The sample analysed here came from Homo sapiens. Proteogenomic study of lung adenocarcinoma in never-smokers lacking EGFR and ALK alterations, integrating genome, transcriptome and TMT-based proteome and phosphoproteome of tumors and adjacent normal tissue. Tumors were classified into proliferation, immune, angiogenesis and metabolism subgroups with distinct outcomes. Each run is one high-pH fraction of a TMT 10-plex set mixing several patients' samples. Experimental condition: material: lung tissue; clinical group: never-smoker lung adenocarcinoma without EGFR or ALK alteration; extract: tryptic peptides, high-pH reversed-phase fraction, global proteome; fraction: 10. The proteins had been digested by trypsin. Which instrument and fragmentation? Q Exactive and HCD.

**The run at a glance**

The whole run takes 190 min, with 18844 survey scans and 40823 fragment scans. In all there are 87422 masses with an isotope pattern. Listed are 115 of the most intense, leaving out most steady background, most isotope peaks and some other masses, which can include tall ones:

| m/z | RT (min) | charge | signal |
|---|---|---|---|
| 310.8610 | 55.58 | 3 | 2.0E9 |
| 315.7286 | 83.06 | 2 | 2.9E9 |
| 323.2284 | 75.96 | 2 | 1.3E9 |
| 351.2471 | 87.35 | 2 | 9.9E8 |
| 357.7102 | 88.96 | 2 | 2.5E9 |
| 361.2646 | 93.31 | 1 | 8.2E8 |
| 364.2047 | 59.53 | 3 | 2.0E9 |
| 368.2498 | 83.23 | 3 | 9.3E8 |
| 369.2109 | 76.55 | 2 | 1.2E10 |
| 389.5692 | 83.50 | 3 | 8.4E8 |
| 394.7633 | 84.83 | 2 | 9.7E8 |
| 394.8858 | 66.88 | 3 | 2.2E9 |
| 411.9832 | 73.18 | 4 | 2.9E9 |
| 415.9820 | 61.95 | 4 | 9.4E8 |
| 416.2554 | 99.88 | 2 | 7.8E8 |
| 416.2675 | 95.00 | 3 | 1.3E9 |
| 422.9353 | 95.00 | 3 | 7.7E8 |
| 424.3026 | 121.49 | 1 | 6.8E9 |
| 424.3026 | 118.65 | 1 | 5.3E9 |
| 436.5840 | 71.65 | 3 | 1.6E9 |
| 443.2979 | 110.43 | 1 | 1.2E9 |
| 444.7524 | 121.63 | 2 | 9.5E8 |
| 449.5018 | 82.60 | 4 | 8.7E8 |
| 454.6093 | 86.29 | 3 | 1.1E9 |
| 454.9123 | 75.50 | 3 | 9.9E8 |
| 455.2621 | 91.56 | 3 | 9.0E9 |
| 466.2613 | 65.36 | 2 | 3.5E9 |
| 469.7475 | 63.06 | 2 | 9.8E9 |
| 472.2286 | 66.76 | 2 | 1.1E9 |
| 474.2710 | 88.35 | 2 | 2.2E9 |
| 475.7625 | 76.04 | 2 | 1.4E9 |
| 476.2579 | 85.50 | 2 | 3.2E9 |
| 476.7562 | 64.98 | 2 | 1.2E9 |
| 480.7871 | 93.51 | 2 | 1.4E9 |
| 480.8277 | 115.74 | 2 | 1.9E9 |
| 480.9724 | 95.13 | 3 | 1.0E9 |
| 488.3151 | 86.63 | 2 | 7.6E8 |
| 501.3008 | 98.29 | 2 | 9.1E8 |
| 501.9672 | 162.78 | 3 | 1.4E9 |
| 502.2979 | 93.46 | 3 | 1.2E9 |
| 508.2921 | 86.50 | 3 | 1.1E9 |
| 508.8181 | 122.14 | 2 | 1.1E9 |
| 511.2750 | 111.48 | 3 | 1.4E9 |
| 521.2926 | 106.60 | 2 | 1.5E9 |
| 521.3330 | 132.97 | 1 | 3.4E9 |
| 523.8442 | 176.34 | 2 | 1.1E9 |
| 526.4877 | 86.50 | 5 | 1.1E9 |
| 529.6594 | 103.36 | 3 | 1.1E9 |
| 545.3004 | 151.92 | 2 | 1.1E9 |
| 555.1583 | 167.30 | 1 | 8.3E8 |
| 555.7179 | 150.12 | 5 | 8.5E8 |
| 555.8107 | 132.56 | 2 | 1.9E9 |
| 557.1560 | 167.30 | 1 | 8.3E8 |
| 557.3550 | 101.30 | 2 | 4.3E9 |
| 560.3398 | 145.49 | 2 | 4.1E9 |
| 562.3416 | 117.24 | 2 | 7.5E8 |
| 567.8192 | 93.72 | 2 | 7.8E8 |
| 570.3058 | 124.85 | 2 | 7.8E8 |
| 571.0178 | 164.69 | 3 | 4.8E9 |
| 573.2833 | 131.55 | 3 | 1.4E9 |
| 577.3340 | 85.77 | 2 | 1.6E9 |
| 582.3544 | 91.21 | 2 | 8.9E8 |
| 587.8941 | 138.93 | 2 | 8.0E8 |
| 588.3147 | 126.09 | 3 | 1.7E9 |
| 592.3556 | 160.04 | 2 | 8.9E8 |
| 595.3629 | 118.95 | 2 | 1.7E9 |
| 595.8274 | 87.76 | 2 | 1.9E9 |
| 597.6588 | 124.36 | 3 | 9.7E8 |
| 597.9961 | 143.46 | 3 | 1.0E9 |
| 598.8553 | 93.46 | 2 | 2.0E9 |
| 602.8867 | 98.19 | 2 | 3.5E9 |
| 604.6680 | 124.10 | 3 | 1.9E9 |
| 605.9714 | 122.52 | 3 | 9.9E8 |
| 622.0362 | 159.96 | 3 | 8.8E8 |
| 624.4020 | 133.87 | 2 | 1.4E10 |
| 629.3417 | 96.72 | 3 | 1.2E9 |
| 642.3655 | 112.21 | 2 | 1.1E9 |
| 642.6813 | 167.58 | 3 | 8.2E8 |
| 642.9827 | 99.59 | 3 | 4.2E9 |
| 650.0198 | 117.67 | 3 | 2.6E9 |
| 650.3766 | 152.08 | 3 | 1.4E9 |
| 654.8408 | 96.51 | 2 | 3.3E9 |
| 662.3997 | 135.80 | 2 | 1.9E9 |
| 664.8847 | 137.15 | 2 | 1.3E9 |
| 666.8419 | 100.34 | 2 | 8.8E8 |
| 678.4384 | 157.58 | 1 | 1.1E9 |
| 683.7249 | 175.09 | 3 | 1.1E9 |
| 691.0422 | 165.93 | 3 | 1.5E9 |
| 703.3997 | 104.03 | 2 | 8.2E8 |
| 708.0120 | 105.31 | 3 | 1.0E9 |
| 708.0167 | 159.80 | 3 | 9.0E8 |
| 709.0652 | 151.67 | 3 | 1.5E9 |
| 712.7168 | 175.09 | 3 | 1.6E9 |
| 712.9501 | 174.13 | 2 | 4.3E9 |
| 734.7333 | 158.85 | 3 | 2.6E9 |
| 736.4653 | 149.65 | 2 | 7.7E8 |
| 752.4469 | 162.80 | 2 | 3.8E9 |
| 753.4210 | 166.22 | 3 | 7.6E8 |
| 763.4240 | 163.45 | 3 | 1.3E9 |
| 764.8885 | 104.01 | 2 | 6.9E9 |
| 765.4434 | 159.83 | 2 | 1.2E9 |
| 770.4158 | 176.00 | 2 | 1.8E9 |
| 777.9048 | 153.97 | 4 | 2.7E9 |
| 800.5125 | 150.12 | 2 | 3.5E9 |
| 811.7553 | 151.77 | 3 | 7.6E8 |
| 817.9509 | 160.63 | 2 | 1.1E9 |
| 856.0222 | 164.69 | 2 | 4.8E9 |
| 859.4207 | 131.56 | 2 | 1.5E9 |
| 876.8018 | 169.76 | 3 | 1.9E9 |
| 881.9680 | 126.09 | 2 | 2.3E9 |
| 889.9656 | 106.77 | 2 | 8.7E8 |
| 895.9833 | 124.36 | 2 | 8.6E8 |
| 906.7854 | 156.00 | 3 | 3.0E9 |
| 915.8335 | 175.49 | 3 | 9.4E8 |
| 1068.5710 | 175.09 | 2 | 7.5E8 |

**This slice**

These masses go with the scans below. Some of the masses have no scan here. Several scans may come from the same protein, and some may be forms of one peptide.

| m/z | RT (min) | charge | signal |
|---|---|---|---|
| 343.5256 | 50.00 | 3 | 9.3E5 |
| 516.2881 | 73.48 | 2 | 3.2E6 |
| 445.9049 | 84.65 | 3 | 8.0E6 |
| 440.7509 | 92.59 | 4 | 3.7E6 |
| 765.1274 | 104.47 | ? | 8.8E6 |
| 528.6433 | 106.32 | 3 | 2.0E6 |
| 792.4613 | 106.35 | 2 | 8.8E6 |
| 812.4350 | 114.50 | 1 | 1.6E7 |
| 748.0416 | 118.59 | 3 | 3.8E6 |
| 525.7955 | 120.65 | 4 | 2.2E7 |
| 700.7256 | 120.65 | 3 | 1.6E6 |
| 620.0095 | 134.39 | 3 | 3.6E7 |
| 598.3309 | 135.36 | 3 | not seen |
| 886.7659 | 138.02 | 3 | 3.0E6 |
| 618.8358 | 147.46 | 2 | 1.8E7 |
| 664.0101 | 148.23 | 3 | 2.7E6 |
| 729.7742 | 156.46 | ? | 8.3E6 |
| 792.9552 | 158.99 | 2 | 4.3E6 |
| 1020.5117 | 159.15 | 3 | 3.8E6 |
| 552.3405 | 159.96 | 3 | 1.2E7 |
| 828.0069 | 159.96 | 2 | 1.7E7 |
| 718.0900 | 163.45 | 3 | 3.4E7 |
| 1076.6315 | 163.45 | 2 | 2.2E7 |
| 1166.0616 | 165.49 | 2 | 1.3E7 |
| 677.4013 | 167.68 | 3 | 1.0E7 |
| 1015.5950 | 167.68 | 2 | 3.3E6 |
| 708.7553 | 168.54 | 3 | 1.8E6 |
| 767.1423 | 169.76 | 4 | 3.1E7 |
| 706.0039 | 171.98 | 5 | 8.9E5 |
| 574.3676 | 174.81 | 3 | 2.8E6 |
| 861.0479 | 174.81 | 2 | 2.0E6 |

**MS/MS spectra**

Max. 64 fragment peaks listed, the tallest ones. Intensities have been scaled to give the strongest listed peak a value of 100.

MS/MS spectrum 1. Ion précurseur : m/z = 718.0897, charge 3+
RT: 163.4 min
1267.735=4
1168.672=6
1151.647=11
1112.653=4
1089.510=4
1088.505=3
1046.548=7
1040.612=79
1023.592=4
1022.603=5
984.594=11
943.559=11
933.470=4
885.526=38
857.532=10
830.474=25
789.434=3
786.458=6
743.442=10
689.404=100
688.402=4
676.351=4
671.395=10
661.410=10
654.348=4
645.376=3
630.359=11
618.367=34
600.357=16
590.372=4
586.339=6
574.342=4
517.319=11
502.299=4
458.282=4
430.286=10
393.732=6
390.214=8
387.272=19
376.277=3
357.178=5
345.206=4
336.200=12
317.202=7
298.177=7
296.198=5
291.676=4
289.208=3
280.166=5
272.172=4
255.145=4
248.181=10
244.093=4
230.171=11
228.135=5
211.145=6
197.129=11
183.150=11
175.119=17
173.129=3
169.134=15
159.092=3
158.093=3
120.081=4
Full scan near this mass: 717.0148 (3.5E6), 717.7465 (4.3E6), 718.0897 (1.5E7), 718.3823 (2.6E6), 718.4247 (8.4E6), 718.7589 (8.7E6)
Peptide: [TMT6plex]-SLSTAPVVQPLSIQDLVR
Certainty: 0.99
Lower-ranked matches: none close
Peaks accounted for:
y1-NH3	158.093
int. PV-CO	169.134
y1	175.119
int. PL-CO	183.150
int. PV	197.129
int. PL	211.145
int. VQ	228.135
tag ion	230.171
int. QD	244.093
int. PLS-H2O	280.166
a1	289.208
int. PVV	296.198
int. PLS	298.177
b1	317.202
int. IQD	357.178
y3	387.272
b2	430.286
y4	502.299
b3	517.319
a4	590.372
b4-H2O	600.357
b4	618.367
y5	630.359
int. PLSIQD	654.348
a5	661.410
b5-H2O	671.395
b5	689.404
y6	743.442
b6	786.458
y7	830.474
a7	857.532
b7	885.526
y8	943.559
b8	984.594
y9-H2O	1022.603
y9-NH3	1023.592
y9	1040.612
b9	1112.653
y10-NH3	1151.647
y10	1168.672
y11	1267.735

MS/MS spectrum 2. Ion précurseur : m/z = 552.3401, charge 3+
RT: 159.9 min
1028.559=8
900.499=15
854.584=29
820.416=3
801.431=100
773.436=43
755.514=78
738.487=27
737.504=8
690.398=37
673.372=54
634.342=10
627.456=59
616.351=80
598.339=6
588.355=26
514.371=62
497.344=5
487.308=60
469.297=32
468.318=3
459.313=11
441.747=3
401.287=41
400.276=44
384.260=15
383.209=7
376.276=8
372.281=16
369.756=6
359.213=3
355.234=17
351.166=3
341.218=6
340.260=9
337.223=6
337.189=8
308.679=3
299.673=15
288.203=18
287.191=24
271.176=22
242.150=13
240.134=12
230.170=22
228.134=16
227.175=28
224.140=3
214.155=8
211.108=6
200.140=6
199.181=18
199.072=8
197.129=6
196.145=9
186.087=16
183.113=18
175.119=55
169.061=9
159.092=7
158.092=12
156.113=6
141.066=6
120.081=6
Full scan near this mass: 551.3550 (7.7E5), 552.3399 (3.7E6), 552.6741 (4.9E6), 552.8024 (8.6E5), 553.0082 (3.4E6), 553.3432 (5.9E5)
Peptide: [TMT6plex]-GLSEGQVQLLLLR
Certainty: 0.99
Lower-ranked matches: none close
Peaks accounted for:
y1-NH3	158.092
y1	175.119
int. GQ	186.087
int. LL-CO	199.181
int. QV-CO	200.140
int. QL-CO	214.155
int. LL	227.175
int. QV	228.134
tag ion	230.170
int. QL	242.150
y2-NH3	271.176
b1	287.191
y2	288.203
int. LLL	340.260
int. VQL	341.218
int. QLL	355.234
a2	372.281
y3-NH3	384.260
b2	400.276
y3	401.287
a3	459.313
int. QLLL	468.318
b3-H2O	469.297
b3	487.308
y4-NH3	497.344
y4	514.371
a4	588.355
b4-H2O	598.339
b4	616.351
y5	627.456
b5	673.372
y6-NH3	738.487
y6	755.514
a6	773.436
b6	801.431
y7	854.584
b7	900.499
b8	1028.559

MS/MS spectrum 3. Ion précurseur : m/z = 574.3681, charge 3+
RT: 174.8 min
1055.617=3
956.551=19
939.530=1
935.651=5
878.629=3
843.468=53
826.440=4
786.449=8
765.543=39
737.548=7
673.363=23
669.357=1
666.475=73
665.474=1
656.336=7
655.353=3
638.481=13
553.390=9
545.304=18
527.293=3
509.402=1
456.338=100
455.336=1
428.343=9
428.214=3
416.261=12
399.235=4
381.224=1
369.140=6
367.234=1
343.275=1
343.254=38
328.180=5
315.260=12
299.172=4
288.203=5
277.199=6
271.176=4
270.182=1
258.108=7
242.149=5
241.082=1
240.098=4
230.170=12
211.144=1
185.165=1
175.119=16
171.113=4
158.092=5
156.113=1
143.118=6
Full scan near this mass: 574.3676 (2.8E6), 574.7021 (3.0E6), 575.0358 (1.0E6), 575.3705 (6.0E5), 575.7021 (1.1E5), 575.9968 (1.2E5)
Peptide: [TMT6plex]-LIPLVLGLQEQLR
Certainty: 0.99
Lower-ranked matches: none close
Peaks accounted for:
int. LG-CO	143.118
y1-NH3	158.092
int. LG	171.113
y1	175.119
int. IP	211.144
tag ion	230.170
int. QE-H2O	240.098
int. LQ	242.149
int. QE	258.108
int. VLG	270.182
y2-NH3	271.176
y2	288.203
int. GLQ	299.172
a1	315.260
y5-H2O++	328.180
b1	343.254
y3-NH3	399.235
y3	416.261
int. GLQE	428.214
a2	428.343
b2	456.338
y4-H2O	527.293
y4	545.304
b3	553.390
a4	638.481
y5-H2O	655.353
y5-NH3	656.336
b4	666.475
y5	673.363
a5	737.548
b5	765.543
y6	786.449
y7-NH3	826.440
y7	843.468
b6	878.629
b7	935.651
y8-NH3	939.530
y8	956.551
y9	1055.617

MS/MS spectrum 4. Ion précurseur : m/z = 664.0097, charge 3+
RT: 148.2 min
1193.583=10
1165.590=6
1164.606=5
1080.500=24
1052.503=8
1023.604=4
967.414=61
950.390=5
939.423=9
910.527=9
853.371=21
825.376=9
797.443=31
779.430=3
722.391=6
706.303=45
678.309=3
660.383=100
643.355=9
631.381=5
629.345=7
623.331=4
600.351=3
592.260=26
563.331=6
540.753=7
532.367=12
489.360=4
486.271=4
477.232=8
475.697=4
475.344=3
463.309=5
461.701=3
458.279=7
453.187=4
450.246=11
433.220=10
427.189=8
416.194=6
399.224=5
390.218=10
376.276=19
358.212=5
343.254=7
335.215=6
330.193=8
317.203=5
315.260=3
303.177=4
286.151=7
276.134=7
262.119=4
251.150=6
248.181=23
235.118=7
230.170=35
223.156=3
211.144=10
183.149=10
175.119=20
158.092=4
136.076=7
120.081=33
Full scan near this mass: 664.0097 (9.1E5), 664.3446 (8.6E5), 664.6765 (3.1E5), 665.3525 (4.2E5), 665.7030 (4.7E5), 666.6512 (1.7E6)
Peptide: [TMT6plex]-SC[Carbamidomethyl]DNFNLLHPIFQR
Certainty: 0.99
Lower-ranked matches: none close
Peaks accounted for:
immonium F	120.081
y1-NH3	158.092
y1	175.119
int. PI-CO	183.149
int. PI	211.144
int. LH-CO	223.156
tag ion	230.170
int. HP	235.118
int. LH	251.150
int. NF	262.119
int. FQ	276.134
y2-NH3	286.151
y2	303.177
b1	317.203
int. PIF	358.212
y6++	399.224
y3-NH3	433.220
y3	450.246
b2	477.232
int. PIFQ	486.271
y4	563.331
b3	592.260
y5-NH3	643.355
y5	660.383
a4	678.309
b4	706.303
y6	797.443
a5	825.376
b5	853.371
y7	910.527
a6	939.423
b6-NH3	950.390
b6	967.414
y8	1023.604
a7	1052.503
b7	1080.500
a8	1165.590
b8	1193.583

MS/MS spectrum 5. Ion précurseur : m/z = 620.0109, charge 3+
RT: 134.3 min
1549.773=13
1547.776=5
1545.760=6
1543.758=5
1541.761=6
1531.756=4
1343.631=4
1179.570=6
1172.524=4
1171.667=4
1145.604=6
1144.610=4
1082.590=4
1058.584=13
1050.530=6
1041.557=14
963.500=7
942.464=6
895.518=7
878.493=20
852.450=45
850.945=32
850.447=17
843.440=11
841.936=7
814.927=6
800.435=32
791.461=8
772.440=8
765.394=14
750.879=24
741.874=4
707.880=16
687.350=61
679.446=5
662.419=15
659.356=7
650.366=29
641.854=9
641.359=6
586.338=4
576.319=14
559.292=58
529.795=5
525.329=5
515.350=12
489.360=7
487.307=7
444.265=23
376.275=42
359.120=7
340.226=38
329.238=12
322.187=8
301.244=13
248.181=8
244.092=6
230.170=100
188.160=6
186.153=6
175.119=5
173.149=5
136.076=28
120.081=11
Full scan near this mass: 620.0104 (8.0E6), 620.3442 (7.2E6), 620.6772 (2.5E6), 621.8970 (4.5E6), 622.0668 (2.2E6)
Peptide: [TMT6plex]-VDDQIYSEFRK[TMT6plex]
Certainty: 0.99
Lower-ranked matches: none close
Peaks accounted for:
immonium F	120.081
immonium Y	136.076
tag ion	230.170
int. DQ	244.092
a1	301.244
b1	329.238
y3++	340.226
int. DDQ	359.120
y1	376.275
b2	444.265
y2-NH3	515.350
y6++	529.795
b3	559.292
y7++	586.338
y8-H2O++	641.359
y8-NH3++	641.854
y8++	650.366
a4	659.356
y3-NH3	662.419
y3	679.446
b4	687.350
y9++	707.880
b10++	741.874
y10++	765.394
a5	772.440
y4-NH3	791.461
b5	800.435
y5-NH3	878.493
y5	895.518
b6	963.500
y6-NH3	1041.557
b7	1050.530
y6	1058.584
y7	1171.667
b8	1179.570

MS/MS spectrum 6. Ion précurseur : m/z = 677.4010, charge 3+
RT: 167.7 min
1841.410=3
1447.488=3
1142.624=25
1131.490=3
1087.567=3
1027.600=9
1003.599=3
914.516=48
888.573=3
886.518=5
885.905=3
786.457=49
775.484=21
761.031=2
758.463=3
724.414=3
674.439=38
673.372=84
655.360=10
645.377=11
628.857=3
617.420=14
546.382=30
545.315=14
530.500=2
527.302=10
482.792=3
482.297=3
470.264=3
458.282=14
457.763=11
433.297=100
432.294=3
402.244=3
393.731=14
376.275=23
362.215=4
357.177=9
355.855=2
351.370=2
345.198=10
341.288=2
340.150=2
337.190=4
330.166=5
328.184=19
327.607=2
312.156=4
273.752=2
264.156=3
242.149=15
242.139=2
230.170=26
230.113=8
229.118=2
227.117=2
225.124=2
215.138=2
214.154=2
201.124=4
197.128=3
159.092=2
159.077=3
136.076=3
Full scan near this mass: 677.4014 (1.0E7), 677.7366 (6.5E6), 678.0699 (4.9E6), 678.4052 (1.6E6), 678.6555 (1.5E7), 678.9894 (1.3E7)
Peptide: [TMT6plex]-DISQLQIDLTGALGK[TMT6plex]
Certainty: 0.99
Lower-ranked matches: none close
Peaks accounted for:
int. TG	159.077
int. LT-H2O	197.128
int. IS	201.124
int. QL-CO	214.154
int. LT	215.138
int. ID	229.118
int. TGA	230.113
tag ion	230.170
int. QL	242.149
int. DLT-H2O	312.156
int. DLT	330.166
b1	345.198
int. QID	357.177
y1	376.275
y2	433.297
b2	458.282
int. LQID	470.264
b3-H2O	527.302
b3	545.315
y3	546.382
y4	617.420
a4	645.377
b4-H2O	655.360
b4	673.372
y5	674.439
y6-NH3	758.463
y6	775.484
b5	786.457
a6	886.518
y7	888.573
b6	914.516
y8	1003.599
b7	1027.600
b8	1142.624

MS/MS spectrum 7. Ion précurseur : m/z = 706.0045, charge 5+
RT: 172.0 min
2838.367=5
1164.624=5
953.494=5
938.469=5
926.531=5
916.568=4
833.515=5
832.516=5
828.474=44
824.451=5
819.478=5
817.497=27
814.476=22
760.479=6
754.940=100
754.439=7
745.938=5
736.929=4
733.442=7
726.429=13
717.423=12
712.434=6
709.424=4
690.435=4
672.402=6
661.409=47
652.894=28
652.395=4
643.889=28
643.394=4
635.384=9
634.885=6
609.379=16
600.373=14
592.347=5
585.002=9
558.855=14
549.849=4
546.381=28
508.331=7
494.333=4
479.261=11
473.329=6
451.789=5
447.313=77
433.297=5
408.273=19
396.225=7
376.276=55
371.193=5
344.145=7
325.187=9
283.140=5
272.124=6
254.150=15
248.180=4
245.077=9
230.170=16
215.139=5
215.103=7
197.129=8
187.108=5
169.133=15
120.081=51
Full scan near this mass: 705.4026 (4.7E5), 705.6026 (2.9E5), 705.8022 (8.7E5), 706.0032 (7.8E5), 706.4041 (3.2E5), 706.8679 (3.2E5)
Peptide: [TMT6plex]-K[TMT6plex]LDSLTTSFGFPVGAATLVDEVGVDVAK[TMT6plex] at M+2
Certainty: 0.99
Lower-ranked matches: none close
Peaks accounted for:
immonium F	120.081
int. PV-CO	169.133
int. VD-CO	187.108
int. PV	197.129
int. VD	215.103
int. LT	215.139
tag ion	230.170
int. DE	245.077
int. PVG	254.150
int. GVD	272.124
int. PVGA	325.187
int. VDE	344.145
int. VGVD	371.193
y1	376.276
int. PVGAA	396.225
b3++	408.273
y2	447.313
b4++	451.789
b5++	508.331
y3	546.381
b6-H2O++	549.849
b6++	558.855
b7-H2O++	600.373
b7++	609.379
y4-H2O	643.394
b8-H2O++	643.889
b8++	652.894
y4	661.409
b9-H2O++	717.423
b9++	726.429
b10-H2O++	745.938
b10++	754.940
y5	760.479
y6	817.497
b11++	828.474
y7	916.568
b13++	926.531

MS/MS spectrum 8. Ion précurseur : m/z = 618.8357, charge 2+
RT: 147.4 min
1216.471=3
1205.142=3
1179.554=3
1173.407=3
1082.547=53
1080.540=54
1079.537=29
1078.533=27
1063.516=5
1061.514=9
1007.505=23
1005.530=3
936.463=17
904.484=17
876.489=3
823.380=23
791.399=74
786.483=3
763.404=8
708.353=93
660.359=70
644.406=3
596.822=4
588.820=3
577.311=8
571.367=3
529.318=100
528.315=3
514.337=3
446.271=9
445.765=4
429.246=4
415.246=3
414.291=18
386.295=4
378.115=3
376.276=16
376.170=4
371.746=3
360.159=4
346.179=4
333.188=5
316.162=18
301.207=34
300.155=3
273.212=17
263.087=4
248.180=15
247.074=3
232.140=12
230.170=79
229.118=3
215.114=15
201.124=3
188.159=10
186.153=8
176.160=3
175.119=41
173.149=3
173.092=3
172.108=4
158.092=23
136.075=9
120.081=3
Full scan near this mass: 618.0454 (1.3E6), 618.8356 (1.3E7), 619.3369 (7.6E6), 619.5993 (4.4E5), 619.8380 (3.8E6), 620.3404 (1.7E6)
Peptide: [TMT6plex]-ALDMMLTGR
Certainty: 0.99
Lower-ranked matches: none close
Peaks accounted for:
y1-NH3	158.092
y1	175.119
int. LD-CO	201.124
y2-NH3	215.114
int. LD	229.118
tag ion	230.170
y2	232.140
int. DM	247.074
int. MM	263.087
a1	273.212
b1	301.207
y3-NH3	316.162
y3	333.188
int. MLT	346.179
int. LDM	360.159
int. MML	376.170
int. DMM	378.115
a2	386.295
b2	414.291
y4-NH3	429.246
y4	446.271
b3	529.318
y5	577.311
b4	660.359
y6	708.353
a5	763.404
b5	791.399
y7	823.380
a6	876.489
b6	904.484
y8	936.463
b7	1005.530

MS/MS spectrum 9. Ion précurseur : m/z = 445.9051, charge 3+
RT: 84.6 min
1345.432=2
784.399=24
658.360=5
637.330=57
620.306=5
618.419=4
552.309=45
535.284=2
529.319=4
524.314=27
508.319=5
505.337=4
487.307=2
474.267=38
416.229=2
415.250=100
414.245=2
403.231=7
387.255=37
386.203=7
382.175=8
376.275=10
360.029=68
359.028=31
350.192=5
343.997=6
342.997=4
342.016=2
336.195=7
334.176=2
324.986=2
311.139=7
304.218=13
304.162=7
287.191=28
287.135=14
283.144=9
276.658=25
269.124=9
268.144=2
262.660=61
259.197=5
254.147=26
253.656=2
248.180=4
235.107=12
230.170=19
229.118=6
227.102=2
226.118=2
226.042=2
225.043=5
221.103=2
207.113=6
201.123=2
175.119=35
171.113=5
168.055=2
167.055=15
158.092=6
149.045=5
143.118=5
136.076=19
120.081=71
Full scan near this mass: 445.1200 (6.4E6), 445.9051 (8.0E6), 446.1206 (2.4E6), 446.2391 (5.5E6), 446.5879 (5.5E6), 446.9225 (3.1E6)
Peptide: [TMT6plex]-GQHFYAVER
Certainty: 0.99
Lower-ranked matches: none close
Peaks accounted for:
immonium F	120.081
immonium Y	136.076
int. AV-CO	143.118
y1-NH3	158.092
int. AV	171.113
y1	175.119
int. VE-CO	201.123
int. YA-CO	207.113
int. VE	229.118
tag ion	230.170
int. YA	235.107
a1	259.197
b3-NH3++	268.144
b3++	276.658
int. FY-CO	283.144
y2-NH3	287.135
b1	287.191
y2	304.162
int. FY	311.139
int. YAV	334.176
b4++	350.192
int. FYA	382.175
y3-NH3	386.203
a2	387.255
y3	403.231
b2	415.250
y4	474.267
a3	524.314
b3-NH3	535.284
b3	552.309
y5-NH3	620.306
y5	637.330
y6	784.399

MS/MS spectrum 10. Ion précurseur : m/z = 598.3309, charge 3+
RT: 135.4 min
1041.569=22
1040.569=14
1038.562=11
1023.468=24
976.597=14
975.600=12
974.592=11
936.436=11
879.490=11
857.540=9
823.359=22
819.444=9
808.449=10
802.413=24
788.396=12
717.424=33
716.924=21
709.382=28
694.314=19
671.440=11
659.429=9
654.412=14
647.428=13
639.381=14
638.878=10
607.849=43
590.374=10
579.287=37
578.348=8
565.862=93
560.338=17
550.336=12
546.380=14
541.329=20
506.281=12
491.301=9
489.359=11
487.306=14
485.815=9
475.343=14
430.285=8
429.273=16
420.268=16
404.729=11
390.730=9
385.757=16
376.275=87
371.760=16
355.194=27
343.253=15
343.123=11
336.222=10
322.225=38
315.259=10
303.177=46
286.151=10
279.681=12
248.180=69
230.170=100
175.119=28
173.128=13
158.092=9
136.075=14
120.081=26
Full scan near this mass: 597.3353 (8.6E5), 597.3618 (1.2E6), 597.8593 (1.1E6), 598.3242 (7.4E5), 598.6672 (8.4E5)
Peptide: [TMT6plex]-RATIVSLEDFEQR
Certainty: 0.99
Lower-ranked matches: none close
Peaks accounted for:
immonium F	120.081
y1-NH3	158.092
y1	175.119
tag ion	230.170
b3++	279.681
y2-NH3	286.151
y2	303.177
b4++	336.222
b5++	385.757
b6-H2O++	420.268
b6++	429.273
b7++	485.815
b3-NH3	541.329
b8++	550.336
y4	579.287
b9++	607.849
b4-NH3	654.412
b4	671.440
y5	694.314
y6	823.359
b6	857.540
y7	936.436
y8	1023.468

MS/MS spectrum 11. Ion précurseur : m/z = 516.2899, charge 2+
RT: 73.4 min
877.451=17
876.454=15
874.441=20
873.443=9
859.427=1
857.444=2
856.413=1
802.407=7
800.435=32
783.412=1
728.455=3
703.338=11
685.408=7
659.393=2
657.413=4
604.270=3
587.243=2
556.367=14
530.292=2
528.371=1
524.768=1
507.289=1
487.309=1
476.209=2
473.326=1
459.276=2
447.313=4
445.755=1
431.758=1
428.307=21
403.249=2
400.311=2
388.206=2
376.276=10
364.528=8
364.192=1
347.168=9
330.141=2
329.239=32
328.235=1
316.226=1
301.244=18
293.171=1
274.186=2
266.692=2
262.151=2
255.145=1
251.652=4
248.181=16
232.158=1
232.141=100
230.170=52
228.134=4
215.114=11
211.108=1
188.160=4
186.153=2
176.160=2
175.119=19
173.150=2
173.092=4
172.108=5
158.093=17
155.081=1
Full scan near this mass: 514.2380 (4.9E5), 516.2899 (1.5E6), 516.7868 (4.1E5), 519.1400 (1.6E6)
Peptide: [TMT6plex]-VVQEDGR
Certainty: 0.99
Lower-ranked matches: none close
Peaks accounted for:
y1-NH3	158.093
y1	175.119
y2-NH3	215.114
int. VQ	228.134
tag ion	230.170
y2	232.141
a1	301.244
b1	329.239
y3-NH3	330.141
y3	347.168
a2	400.311
b2	428.307
y4	476.209
a3	528.371
b3	556.367
y5-NH3	587.243
y5	604.270
a4	657.413
b4	685.408
y6	703.338
b5-NH3	783.412
b5	800.435

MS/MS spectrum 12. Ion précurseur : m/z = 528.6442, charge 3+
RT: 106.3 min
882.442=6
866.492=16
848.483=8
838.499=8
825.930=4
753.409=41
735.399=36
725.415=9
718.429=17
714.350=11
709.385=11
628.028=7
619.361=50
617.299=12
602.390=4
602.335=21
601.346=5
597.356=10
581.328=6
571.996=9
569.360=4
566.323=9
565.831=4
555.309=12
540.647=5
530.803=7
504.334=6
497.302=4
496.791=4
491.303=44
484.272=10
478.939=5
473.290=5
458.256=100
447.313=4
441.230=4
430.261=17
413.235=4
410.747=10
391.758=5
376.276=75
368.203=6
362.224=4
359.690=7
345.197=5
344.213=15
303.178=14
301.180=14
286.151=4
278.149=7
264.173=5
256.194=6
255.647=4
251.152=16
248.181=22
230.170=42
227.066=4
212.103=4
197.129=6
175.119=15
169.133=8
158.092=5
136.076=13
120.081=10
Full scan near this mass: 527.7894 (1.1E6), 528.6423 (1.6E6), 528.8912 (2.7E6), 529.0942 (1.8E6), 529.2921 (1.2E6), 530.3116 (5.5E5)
Peptide: [TMT6plex]-NNPPTIVQDK[TMT6plex]
Certainty: 0.99
Lower-ranked matches: none close
Peaks accounted for:
int. NP	212.103
tag ion	230.170
y3-H2O++	301.180
b1	344.213
y1	376.276
a2	430.261
b2-NH3	441.230
b2	458.256
y2-H2O	473.290
y2	491.303
b3	555.309
y3-H2O	601.346
y3-NH3	602.335
y3	619.361
y4	718.429
a5	725.415
b5-H2O	735.399
b5	753.409
a6	838.499
b6-H2O	848.483
b6	866.492

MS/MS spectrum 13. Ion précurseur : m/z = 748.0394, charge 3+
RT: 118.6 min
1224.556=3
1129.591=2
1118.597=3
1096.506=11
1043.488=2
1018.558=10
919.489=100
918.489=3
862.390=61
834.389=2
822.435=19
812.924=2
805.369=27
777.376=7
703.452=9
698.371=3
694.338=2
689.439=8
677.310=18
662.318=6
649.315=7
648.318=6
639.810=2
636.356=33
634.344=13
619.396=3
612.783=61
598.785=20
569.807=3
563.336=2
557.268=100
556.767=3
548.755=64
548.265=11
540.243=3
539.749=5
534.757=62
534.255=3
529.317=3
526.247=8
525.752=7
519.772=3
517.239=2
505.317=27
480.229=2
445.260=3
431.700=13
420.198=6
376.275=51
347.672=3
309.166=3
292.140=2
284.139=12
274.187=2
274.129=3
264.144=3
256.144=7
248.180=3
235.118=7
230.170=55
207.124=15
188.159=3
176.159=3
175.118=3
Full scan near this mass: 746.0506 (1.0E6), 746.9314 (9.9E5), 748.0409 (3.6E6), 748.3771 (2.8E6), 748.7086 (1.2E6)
Peptide: [TMT6plex]-GTC[Carbamidomethyl]EQGPHQVPWMEK[TMT6plex]
Certainty: 0.99
Lower-ranked matches: none close
Peaks accounted for:
int. PH-CO	207.124
tag ion	230.170
int. PH	235.118
int. PW-CO	256.144
int. PW	284.139
int. GPH	292.140
y1	376.275
int. QGPH	420.198
y2	505.317
b8-H2O++	539.749
b8-NH3++	540.243
b3	548.265
b8++	548.755
b9++	612.783
y3	636.356
a4	649.315
b10++	662.318
b4	677.310
a5	777.376
b5	805.369
y4	822.435
a6	834.389
b6	862.390
y5	919.489
y6	1018.558
b8	1096.506
y7-NH3	1129.591
b9	1224.556

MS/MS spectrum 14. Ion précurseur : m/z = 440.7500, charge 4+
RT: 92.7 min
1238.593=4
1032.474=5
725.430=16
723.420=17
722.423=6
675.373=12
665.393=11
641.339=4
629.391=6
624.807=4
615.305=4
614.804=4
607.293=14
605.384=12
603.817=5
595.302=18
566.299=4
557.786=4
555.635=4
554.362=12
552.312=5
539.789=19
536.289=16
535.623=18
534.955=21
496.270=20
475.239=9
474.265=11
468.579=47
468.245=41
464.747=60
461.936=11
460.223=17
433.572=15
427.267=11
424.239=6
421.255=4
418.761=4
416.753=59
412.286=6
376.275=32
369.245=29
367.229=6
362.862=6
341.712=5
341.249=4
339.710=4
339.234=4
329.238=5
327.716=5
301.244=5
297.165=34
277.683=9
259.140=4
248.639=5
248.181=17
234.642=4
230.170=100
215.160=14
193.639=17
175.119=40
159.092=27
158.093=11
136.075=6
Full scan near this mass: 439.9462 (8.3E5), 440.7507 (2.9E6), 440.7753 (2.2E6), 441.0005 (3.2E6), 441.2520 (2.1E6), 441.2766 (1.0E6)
Peptide: [TMT6plex]-RAPQMDWNRK[TMT6plex]
Certainty: 0.99
Lower-ranked matches: none close
Peaks accounted for:
immonium W	159.092
b1++	193.639
tag ion	230.170
b3++	277.683
b4++	341.712
y1	376.275
y4++	416.753
b6++	464.747
y5++	474.265
y6++	539.789
b3	554.362
b7++	557.786
y7-NH3++	595.302
y7++	603.817
b8++	614.804
b8++ iso1	615.305
y3-NH3	629.391
b4-NH3	665.393

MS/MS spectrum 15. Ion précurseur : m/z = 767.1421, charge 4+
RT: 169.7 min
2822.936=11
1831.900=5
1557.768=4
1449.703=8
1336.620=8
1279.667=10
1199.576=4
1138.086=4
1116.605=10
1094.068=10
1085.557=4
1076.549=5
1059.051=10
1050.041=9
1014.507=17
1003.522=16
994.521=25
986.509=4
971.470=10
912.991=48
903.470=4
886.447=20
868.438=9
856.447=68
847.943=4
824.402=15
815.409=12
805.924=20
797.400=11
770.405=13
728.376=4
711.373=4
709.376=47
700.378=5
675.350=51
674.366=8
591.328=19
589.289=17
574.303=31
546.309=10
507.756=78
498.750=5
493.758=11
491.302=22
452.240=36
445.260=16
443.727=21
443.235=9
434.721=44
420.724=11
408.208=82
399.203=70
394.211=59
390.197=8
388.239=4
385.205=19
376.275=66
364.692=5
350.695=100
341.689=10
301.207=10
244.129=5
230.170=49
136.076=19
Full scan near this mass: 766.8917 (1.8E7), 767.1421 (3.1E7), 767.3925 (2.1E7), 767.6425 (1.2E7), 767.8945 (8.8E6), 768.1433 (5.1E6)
Peptide: [TMT6plex]-ASGEM[Oxidation]ASAQYITAALRDLFDSMDK[TMT6plex]
Certainty: 0.99
Lower-ranked matches: none close
Peaks accounted for:
immonium Y	136.076
tag ion	230.170
int. TAA	244.129
b1	301.207
y1	376.275
b2	388.239
b3	445.260
y2	491.302
a4	546.309
b4	574.303
y4	709.376
b6-CH4SO	728.376
y11++	770.405
y12++	805.924
b7-CH4SO	815.409
y5	824.402
y13++	856.447
b8-CH4SO	886.447
y14++	912.991
y6	971.470
y15++	994.521
b9-CH4SO	1014.507
y16-NH3++	1050.041
y17-NH3++	1085.557
y17++	1094.068
y8	1199.576

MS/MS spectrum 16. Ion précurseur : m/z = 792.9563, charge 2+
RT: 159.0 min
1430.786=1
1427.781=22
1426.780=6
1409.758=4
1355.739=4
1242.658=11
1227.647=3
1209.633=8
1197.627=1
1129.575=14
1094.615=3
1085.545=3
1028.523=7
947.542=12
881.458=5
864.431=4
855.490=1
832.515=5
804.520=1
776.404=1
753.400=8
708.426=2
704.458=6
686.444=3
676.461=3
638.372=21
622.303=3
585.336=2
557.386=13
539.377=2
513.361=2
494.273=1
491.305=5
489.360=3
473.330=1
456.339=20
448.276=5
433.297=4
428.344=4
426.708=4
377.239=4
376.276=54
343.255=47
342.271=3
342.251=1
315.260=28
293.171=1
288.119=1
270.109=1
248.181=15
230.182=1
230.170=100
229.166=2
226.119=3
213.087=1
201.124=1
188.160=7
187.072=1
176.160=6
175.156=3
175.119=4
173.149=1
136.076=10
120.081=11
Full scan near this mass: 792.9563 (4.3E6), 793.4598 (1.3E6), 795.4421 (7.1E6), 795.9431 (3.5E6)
Peptide: [TMT6plex]-IITFQDFDK[TMT6plex]
Certainty: 0.99
Lower-ranked matches: none close
Peaks accounted for:
immonium F	120.081
tag ion	230.170
a1	315.260
b1	343.255
y1	376.276
a2	428.344
b2	456.339
y2	491.305
b3-H2O	539.377
b3	557.386
y3	638.372
a4	676.461
b4-H2O	686.444
b4	704.458
y4	753.400
a5	804.520
b5	832.515
y5-NH3	864.431
y5	881.458
b6	947.542
y6	1028.523
b7	1094.615
y7	1129.575
b8	1209.633
y8	1242.658

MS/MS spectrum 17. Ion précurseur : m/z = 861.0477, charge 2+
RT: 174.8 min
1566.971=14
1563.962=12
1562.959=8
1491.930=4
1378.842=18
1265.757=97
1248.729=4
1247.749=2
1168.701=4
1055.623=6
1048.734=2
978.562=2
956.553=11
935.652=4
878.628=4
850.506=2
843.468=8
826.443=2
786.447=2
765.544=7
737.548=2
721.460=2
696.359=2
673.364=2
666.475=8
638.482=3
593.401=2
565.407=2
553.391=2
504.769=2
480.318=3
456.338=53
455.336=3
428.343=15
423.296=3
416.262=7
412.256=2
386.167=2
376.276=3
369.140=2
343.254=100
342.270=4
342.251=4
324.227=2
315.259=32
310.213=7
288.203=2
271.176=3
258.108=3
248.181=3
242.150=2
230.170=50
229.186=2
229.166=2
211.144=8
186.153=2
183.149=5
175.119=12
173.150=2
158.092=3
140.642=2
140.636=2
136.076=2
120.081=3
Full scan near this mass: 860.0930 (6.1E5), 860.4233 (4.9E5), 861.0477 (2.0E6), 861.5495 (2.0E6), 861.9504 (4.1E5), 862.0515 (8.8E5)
Same neutral mass as scan 3, at another charge and at about the same time. The peaks in common include scan 3's y1, y2, y3, y5, y6, y7, y8 and y9.
Peptide: [TMT6plex]-LIPLVLGLQEQLR
Certainty: 0.99
Lower-ranked matches: none close
Peaks accounted for:
y1-NH3	158.092
y1	175.119
int. IP-CO	183.149
int. IP	211.144
tag ion	230.170
int. LQ	242.150
int. QE	258.108
y2-NH3	271.176
y2	288.203
int. PLV	310.213
a1	315.259
int. IPL	324.227
b1	343.254
int. QEQ	386.167
int. LGLQ	412.256
y3	416.262
int. IPLV	423.296
a2	428.343
b2	456.338
int. PLVLG	480.318
b3	553.391
int. PLVLGL	593.401
a4	638.482
b4	666.475
y5	673.364
a5	737.548
b5	765.544
y6	786.447
y7-NH3	826.443
y7	843.468
b6	878.628
b7	935.652
y8	956.553
b8	1048.734
y9	1055.623
y10	1168.701
y11-H2O	1247.749
y11-NH3	1248.729
y11	1265.757
y12	1378.842

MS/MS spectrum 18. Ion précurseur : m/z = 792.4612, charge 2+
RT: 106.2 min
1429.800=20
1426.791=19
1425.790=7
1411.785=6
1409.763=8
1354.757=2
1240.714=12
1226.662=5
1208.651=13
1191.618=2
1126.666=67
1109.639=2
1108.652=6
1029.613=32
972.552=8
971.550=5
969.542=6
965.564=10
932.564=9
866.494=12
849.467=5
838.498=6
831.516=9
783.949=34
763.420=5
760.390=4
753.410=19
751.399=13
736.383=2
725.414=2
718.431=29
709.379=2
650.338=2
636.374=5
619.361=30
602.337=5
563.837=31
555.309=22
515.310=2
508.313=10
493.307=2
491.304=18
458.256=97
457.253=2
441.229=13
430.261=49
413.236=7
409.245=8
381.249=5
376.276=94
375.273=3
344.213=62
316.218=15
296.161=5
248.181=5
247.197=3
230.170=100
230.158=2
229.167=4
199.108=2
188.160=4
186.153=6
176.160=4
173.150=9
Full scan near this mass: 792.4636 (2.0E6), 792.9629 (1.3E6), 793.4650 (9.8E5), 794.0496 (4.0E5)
Same neutral mass as scan 12, in a different charge state and at about the same time. Shared peaks include that scan's b2, b3, b5, b6, y1, y2, y3 and y4.
Peptide: [TMT6plex]-NNPPTIVQDK[TMT6plex]
Certainty: 0.99
Lower-ranked matches: none close
Peaks accounted for:
int. PT	199.108
tag ion	230.170
int. PPT	296.161
a1	316.218
b1	344.213
y1	376.276
int. PPTI	409.245
a2	430.261
b2-NH3	441.229
b2	458.256
y2	491.304
int. PPTIV	508.313
y7++	515.310
b3	555.309
y8++	563.837
y3-NH3	602.337
y3	619.361
int. PPTIVQ	636.374
y4	718.431
a5	725.414
b5-NH3	736.383
b5	753.410
prec-NH3++	783.949
y5	831.516
a6	838.498
b6-NH3	849.467
b6	866.494
y6	932.564
b7	965.564
y7	1029.613
y8-H2O	1108.652
y8-NH3	1109.639
y8	1126.666
b9-NH3	1191.618
b9	1208.651
y9	1240.714

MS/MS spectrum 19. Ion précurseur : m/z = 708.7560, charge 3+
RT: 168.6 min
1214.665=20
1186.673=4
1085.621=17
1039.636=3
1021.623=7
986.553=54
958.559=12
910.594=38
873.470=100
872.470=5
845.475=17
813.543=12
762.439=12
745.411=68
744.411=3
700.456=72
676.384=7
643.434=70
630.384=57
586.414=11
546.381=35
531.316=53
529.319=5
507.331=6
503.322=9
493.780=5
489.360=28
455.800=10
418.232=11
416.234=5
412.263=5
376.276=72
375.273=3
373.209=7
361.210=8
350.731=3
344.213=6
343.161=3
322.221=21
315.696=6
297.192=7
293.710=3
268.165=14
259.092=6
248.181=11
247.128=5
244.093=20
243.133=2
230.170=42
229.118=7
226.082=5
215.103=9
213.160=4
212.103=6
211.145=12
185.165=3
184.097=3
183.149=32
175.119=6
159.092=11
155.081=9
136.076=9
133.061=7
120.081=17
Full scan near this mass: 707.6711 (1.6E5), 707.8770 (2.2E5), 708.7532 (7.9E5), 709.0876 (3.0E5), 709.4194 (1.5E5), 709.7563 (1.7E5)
Peptide: [TMT6plex]-MGLVDQLVEPLGPGLK[TMT6plex]
Certainty: 0.99
Lower-ranked matches: none close
Peaks accounted for:
int. GP	155.081
int. PL-CO	183.149
int. LV-CO	185.165
int. PL	211.145
int. GPG	212.103
int. LV	213.160
int. VD	215.103
int. VE	229.118
tag ion	230.170
int. DQ	244.093
int. PLG	268.165
y4++	322.221
int. VDQ	343.161
y5++	350.731
b1	361.210
y1	376.276
b2	418.232
y7++	455.800
y2	489.360
a3	503.322
b3	531.316
y3	546.381
b4	630.384
y4	643.434
y5	700.456
b5	745.411
y6	813.543
a6	845.475
b6	873.470
y7	910.594
a7	958.559
b7	986.553
y8-H2O	1021.623
y8	1039.636
b8	1085.621
a9	1186.673
b9	1214.665

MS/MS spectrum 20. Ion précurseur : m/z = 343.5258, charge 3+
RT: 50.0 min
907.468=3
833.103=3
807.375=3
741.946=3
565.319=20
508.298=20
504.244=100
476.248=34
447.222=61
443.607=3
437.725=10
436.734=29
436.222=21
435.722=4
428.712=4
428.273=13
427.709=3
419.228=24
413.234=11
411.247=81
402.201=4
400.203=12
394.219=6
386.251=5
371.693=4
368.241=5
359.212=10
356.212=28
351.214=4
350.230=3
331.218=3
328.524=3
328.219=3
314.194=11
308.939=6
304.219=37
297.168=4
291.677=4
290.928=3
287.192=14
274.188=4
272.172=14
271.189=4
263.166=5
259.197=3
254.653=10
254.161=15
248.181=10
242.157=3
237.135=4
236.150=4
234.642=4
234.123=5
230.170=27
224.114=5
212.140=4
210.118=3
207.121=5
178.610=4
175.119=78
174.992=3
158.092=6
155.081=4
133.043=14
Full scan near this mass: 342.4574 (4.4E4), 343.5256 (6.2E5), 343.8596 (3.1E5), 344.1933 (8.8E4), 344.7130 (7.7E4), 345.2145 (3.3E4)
Peptide: [TMT6plex]-GC[Carbamidomethyl]GPPRR
Certainty: 0.99
Lower-ranked matches: none close
Peaks accounted for:
immonium C(cam)	133.043
int. GP	155.081
y1-NH3	158.092
y1	175.119
tag ion	230.170
int. PR	254.161
y4-NH3++	254.653
a1	259.197
y4++	263.166
b1	287.192
y5++	291.677
y2-NH3	314.194
y2	331.218
int. PPR	351.214
y6++	371.693
y3-NH3	411.247
a2	419.228
y3	428.273
b2	447.222
a3	476.248
b3	504.244
y4-NH3	508.298
y5-NH3	565.319

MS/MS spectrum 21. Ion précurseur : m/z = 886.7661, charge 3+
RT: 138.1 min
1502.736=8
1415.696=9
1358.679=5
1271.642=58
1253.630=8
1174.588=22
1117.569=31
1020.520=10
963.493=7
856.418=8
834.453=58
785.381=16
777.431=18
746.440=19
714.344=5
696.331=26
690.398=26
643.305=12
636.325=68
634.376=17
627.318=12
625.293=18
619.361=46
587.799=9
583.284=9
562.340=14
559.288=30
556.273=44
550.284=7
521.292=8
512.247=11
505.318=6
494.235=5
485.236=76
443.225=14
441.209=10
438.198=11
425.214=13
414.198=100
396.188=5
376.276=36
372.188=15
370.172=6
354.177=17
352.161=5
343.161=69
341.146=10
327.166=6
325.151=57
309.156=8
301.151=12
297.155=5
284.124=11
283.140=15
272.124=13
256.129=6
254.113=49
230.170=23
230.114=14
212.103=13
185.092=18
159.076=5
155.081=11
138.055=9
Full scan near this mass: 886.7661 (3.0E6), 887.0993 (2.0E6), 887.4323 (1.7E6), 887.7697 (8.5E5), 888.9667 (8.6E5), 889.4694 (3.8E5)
Peptide: [Acetyl]-AASAAAASAAAASAASGSPGPGEGSAGGEK[TMT6plex]
Certainty: 0.99
Lower-ranked matches: none close
Peaks accounted for:
int. PG	155.081
int. AS	159.076
b2	185.092
int. GPG	212.103
int. ASA	230.114
tag ion	230.170
b3-H2O	254.113
b3	272.124
int. PGE	284.124
int. ASAA	301.151
int. PGPG	309.156
b4-H2O	325.151
int. GPGE	341.146
b4	343.161
y1	376.276
b5-H2O	396.188
b5	414.198
int. PGPGE	438.198
b6	485.236
y2	505.318
y10-H2O++	550.284
b7	556.273
y10++	559.288
y3	562.340
y11++	587.799
y4	619.361
b8-H2O	625.293
y12-H2O++	627.318
y12++	636.325
b8	643.305
y5	690.398
b9-H2O	696.331
b9	714.344
y6	777.431
b10	785.381
y7	834.453
b11	856.418
y8	963.493
y9	1020.520
y10	1117.569
y11	1174.588
y12-H2O	1253.630
y12	1271.642
y13	1358.679
y14	1415.696
y15	1502.736

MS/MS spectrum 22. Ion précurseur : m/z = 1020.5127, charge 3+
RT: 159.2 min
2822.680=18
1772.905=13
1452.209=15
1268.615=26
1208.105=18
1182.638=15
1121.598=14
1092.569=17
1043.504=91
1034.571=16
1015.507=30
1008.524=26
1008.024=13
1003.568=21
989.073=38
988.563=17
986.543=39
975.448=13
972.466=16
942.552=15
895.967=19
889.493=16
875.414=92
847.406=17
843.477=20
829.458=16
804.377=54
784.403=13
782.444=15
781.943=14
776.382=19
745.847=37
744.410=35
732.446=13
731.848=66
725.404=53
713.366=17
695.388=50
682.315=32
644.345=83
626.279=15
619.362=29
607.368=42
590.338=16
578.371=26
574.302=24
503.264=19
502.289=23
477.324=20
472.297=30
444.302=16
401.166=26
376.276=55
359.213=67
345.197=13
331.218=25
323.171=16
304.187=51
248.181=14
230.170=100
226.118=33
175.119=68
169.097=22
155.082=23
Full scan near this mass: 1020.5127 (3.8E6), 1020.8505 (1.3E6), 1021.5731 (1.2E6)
Peptide: [TMT6plex]-EIGDC[Carbamidomethyl]APAPGAPSTDLC[Carbamidomethyl]LPALDYLRR at M+2
Certainty: 0.90
Lower-ranked matches: none close
Peaks accounted for:
int. PG	155.082
int. AP	169.097
y1	175.119
int. APG	226.118
tag ion	230.170
y4++	304.187
int. PAPG	323.171
y2	331.218
b1	359.213
int. PSTD	401.166
y3	444.302
b2	472.297
y8++	502.289
y4-NH3	590.338
y4	607.368
b4	644.345
y11++	695.388
a5	776.382
b5	804.377
b6	875.414
y7-NH3	889.493
b7	972.466
y8-NH3	986.543
y8	1003.568
y18++	1008.024
y18++ iso1	1008.524
a8	1015.507
b8	1043.504
b11	1268.615
y15-NH3	1772.905

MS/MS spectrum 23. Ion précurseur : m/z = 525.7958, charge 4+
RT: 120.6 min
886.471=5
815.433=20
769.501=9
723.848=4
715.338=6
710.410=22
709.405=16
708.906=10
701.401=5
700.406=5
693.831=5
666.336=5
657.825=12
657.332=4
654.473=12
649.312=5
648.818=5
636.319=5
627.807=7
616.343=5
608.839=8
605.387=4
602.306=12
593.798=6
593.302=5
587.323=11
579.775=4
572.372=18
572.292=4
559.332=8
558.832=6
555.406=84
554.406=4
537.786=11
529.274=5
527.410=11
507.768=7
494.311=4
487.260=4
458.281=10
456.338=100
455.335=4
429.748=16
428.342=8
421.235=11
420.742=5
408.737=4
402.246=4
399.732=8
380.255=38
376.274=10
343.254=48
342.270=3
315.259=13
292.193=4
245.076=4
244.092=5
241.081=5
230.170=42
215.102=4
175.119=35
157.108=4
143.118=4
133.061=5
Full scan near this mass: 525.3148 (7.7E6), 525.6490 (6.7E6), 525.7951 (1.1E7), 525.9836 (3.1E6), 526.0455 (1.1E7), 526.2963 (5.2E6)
Peptide: [TMT6plex]-LLVVDQETDEELRRR
Certainty: 0.99
Lower-ranked matches: none close
Peaks accounted for:
y1-H2O	157.108
y1	175.119
int. VD	215.102
tag ion	230.170
int. DQ	244.092
int. DE	245.076
y4-NH3++	292.193
a1	315.259
b1	343.254
y6-H2O++	420.742
y6-NH3++	421.235
a2	428.342
y6++	429.748
b2	456.338
y7++	487.260
a3	527.410
y8-NH3++	529.274
y8++	537.786
b3	555.406
y9-H2O++	593.302
y9-NH3++	593.798
y9++	602.306
b4	654.473
y10-H2O++	657.332
y10-NH3++	657.825
y10++	666.336
y11-NH3++	715.338
y11++	723.848
b5	769.501

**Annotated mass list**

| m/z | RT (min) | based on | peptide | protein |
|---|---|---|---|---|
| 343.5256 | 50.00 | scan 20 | [TMT6plex]-GC[Carbamidomethyl]GPPRR | TRIP6 |
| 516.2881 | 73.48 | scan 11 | [TMT6plex]-VVQEDGR | IPO13 |
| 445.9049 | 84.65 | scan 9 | [TMT6plex]-GQHFYAVER | TRIP6 |
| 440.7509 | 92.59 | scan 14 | [TMT6plex]-RAPQMDWNRK[TMT6plex] | NHERF2 |
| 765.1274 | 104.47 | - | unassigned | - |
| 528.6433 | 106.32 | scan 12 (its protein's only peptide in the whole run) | [TMT6plex]-NNPPTIVQDK[TMT6plex] | TOM1L2 (rests on one peptide) |
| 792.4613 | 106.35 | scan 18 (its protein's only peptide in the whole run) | [TMT6plex]-NNPPTIVQDK[TMT6plex] | TOM1L2 (rests on one peptide) |
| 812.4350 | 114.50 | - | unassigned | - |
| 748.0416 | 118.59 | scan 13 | [TMT6plex]-GTC[Carbamidomethyl]EQGPHQVPWMEK[TMT6plex] | GRN |
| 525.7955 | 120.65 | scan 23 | [TMT6plex]-LLVVDQETDEELRRR | NHERF2 |
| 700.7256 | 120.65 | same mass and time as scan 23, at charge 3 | [TMT6plex]-LLVVDQETDEELRRR | NHERF2 |
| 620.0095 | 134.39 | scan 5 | [TMT6plex]-VDDQIYSEFRK[TMT6plex] | PBDC1 |
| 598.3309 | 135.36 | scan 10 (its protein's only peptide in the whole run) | [TMT6plex]-RATIVSLEDFEQR | NDEL1 (rests on one peptide) |
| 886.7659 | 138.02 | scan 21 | [Acetyl]-AASAAAASAAAASAASGSPGPGEGSAGGEK[TMT6plex] | TRIM28 |
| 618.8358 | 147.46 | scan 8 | [TMT6plex]-ALDMMLTGR | HADHA |
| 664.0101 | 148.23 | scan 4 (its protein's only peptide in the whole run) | [TMT6plex]-SC[Carbamidomethyl]DNFNLLHPIFQR | BLTP3B (rests on one peptide) |
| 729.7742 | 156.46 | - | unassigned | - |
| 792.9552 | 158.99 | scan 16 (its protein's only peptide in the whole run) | [TMT6plex]-IITFQDFDK[TMT6plex] | COL6A5 (rests on one peptide) |
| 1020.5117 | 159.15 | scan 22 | [TMT6plex]-EIGDC[Carbamidomethyl]APAPGAPSTDLC[Carbamidomethyl]LPALDYLRR at M+2 | ARFGEF3 |
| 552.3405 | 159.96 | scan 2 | [TMT6plex]-GLSEGQVQLLLLR | ARFGEF3 |
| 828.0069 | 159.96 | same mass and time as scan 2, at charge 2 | [TMT6plex]-GLSEGQVQLLLLR | ARFGEF3 |
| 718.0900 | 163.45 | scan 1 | [TMT6plex]-SLSTAPVVQPLSIQDLVR | ARFGEF3 |
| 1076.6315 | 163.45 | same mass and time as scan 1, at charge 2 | [TMT6plex]-SLSTAPVVQPLSIQDLVR | ARFGEF3 |
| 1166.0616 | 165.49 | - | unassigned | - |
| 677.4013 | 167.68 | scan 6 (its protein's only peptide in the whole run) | [TMT6plex]-DISQLQIDLTGALGK[TMT6plex] | TTC27 (rests on one peptide) |
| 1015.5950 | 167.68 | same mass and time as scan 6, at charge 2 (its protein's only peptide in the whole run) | [TMT6plex]-DISQLQIDLTGALGK[TMT6plex] | TTC27 (rests on one peptide) |
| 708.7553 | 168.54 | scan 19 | [TMT6plex]-MGLVDQLVEPLGPGLK[TMT6plex] | HADHA |
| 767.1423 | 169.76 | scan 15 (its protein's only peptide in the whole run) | [TMT6plex]-ASGEM[Oxidation]ASAQYITAALRDLFDSMDK[TMT6plex] | USP14 (rests on one peptide) |
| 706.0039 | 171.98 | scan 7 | [TMT6plex]-K[TMT6plex]LDSLTTSFGFPVGAATLVDEVGVDVAK[TMT6plex] at M+2 | HADHA |
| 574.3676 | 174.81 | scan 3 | [TMT6plex]-LIPLVLGLQEQLR | IPO13 |
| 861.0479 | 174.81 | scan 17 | [TMT6plex]-LIPLVLGLQEQLR | IPO13 |

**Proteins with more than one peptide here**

- Scans 1, 2 and 22: 3 peptides of Brefeldin A-inhibited guanine nucleotide-exchange protein 3 (ARFGEF3, Q5TH69). These scans cover residues 445-457, 1072-1089 and 1372-1397 of its 2177 residues.
- Scans 3, 11 and 17: 2 peptides of Importin-13 (IPO13, O94829). These scans cover residues 282-294 and 857-863 of its 963 residues.
- Scans 7, 8 and 19: 3 peptides of Trifunctional enzyme subunit alpha, mitochondrial (HADHA, P40939). These scans cover residues 197-205, 215-230 and 570-597 of its 763 residues.
- Scans 9 and 20: 2 peptides of Thyroid receptor-interacting protein 6 (TRIP6, Q15654). These scans cover residues 180-186 and 316-324 of its 476 residues.
- Scans 14 and 23: 2 peptides of Na(+)/H(+) exchange regulatory cofactor NHE-RF2 (NHERF2, Q15599). These scans cover residues 85-99 and 321-330 of its 337 residues.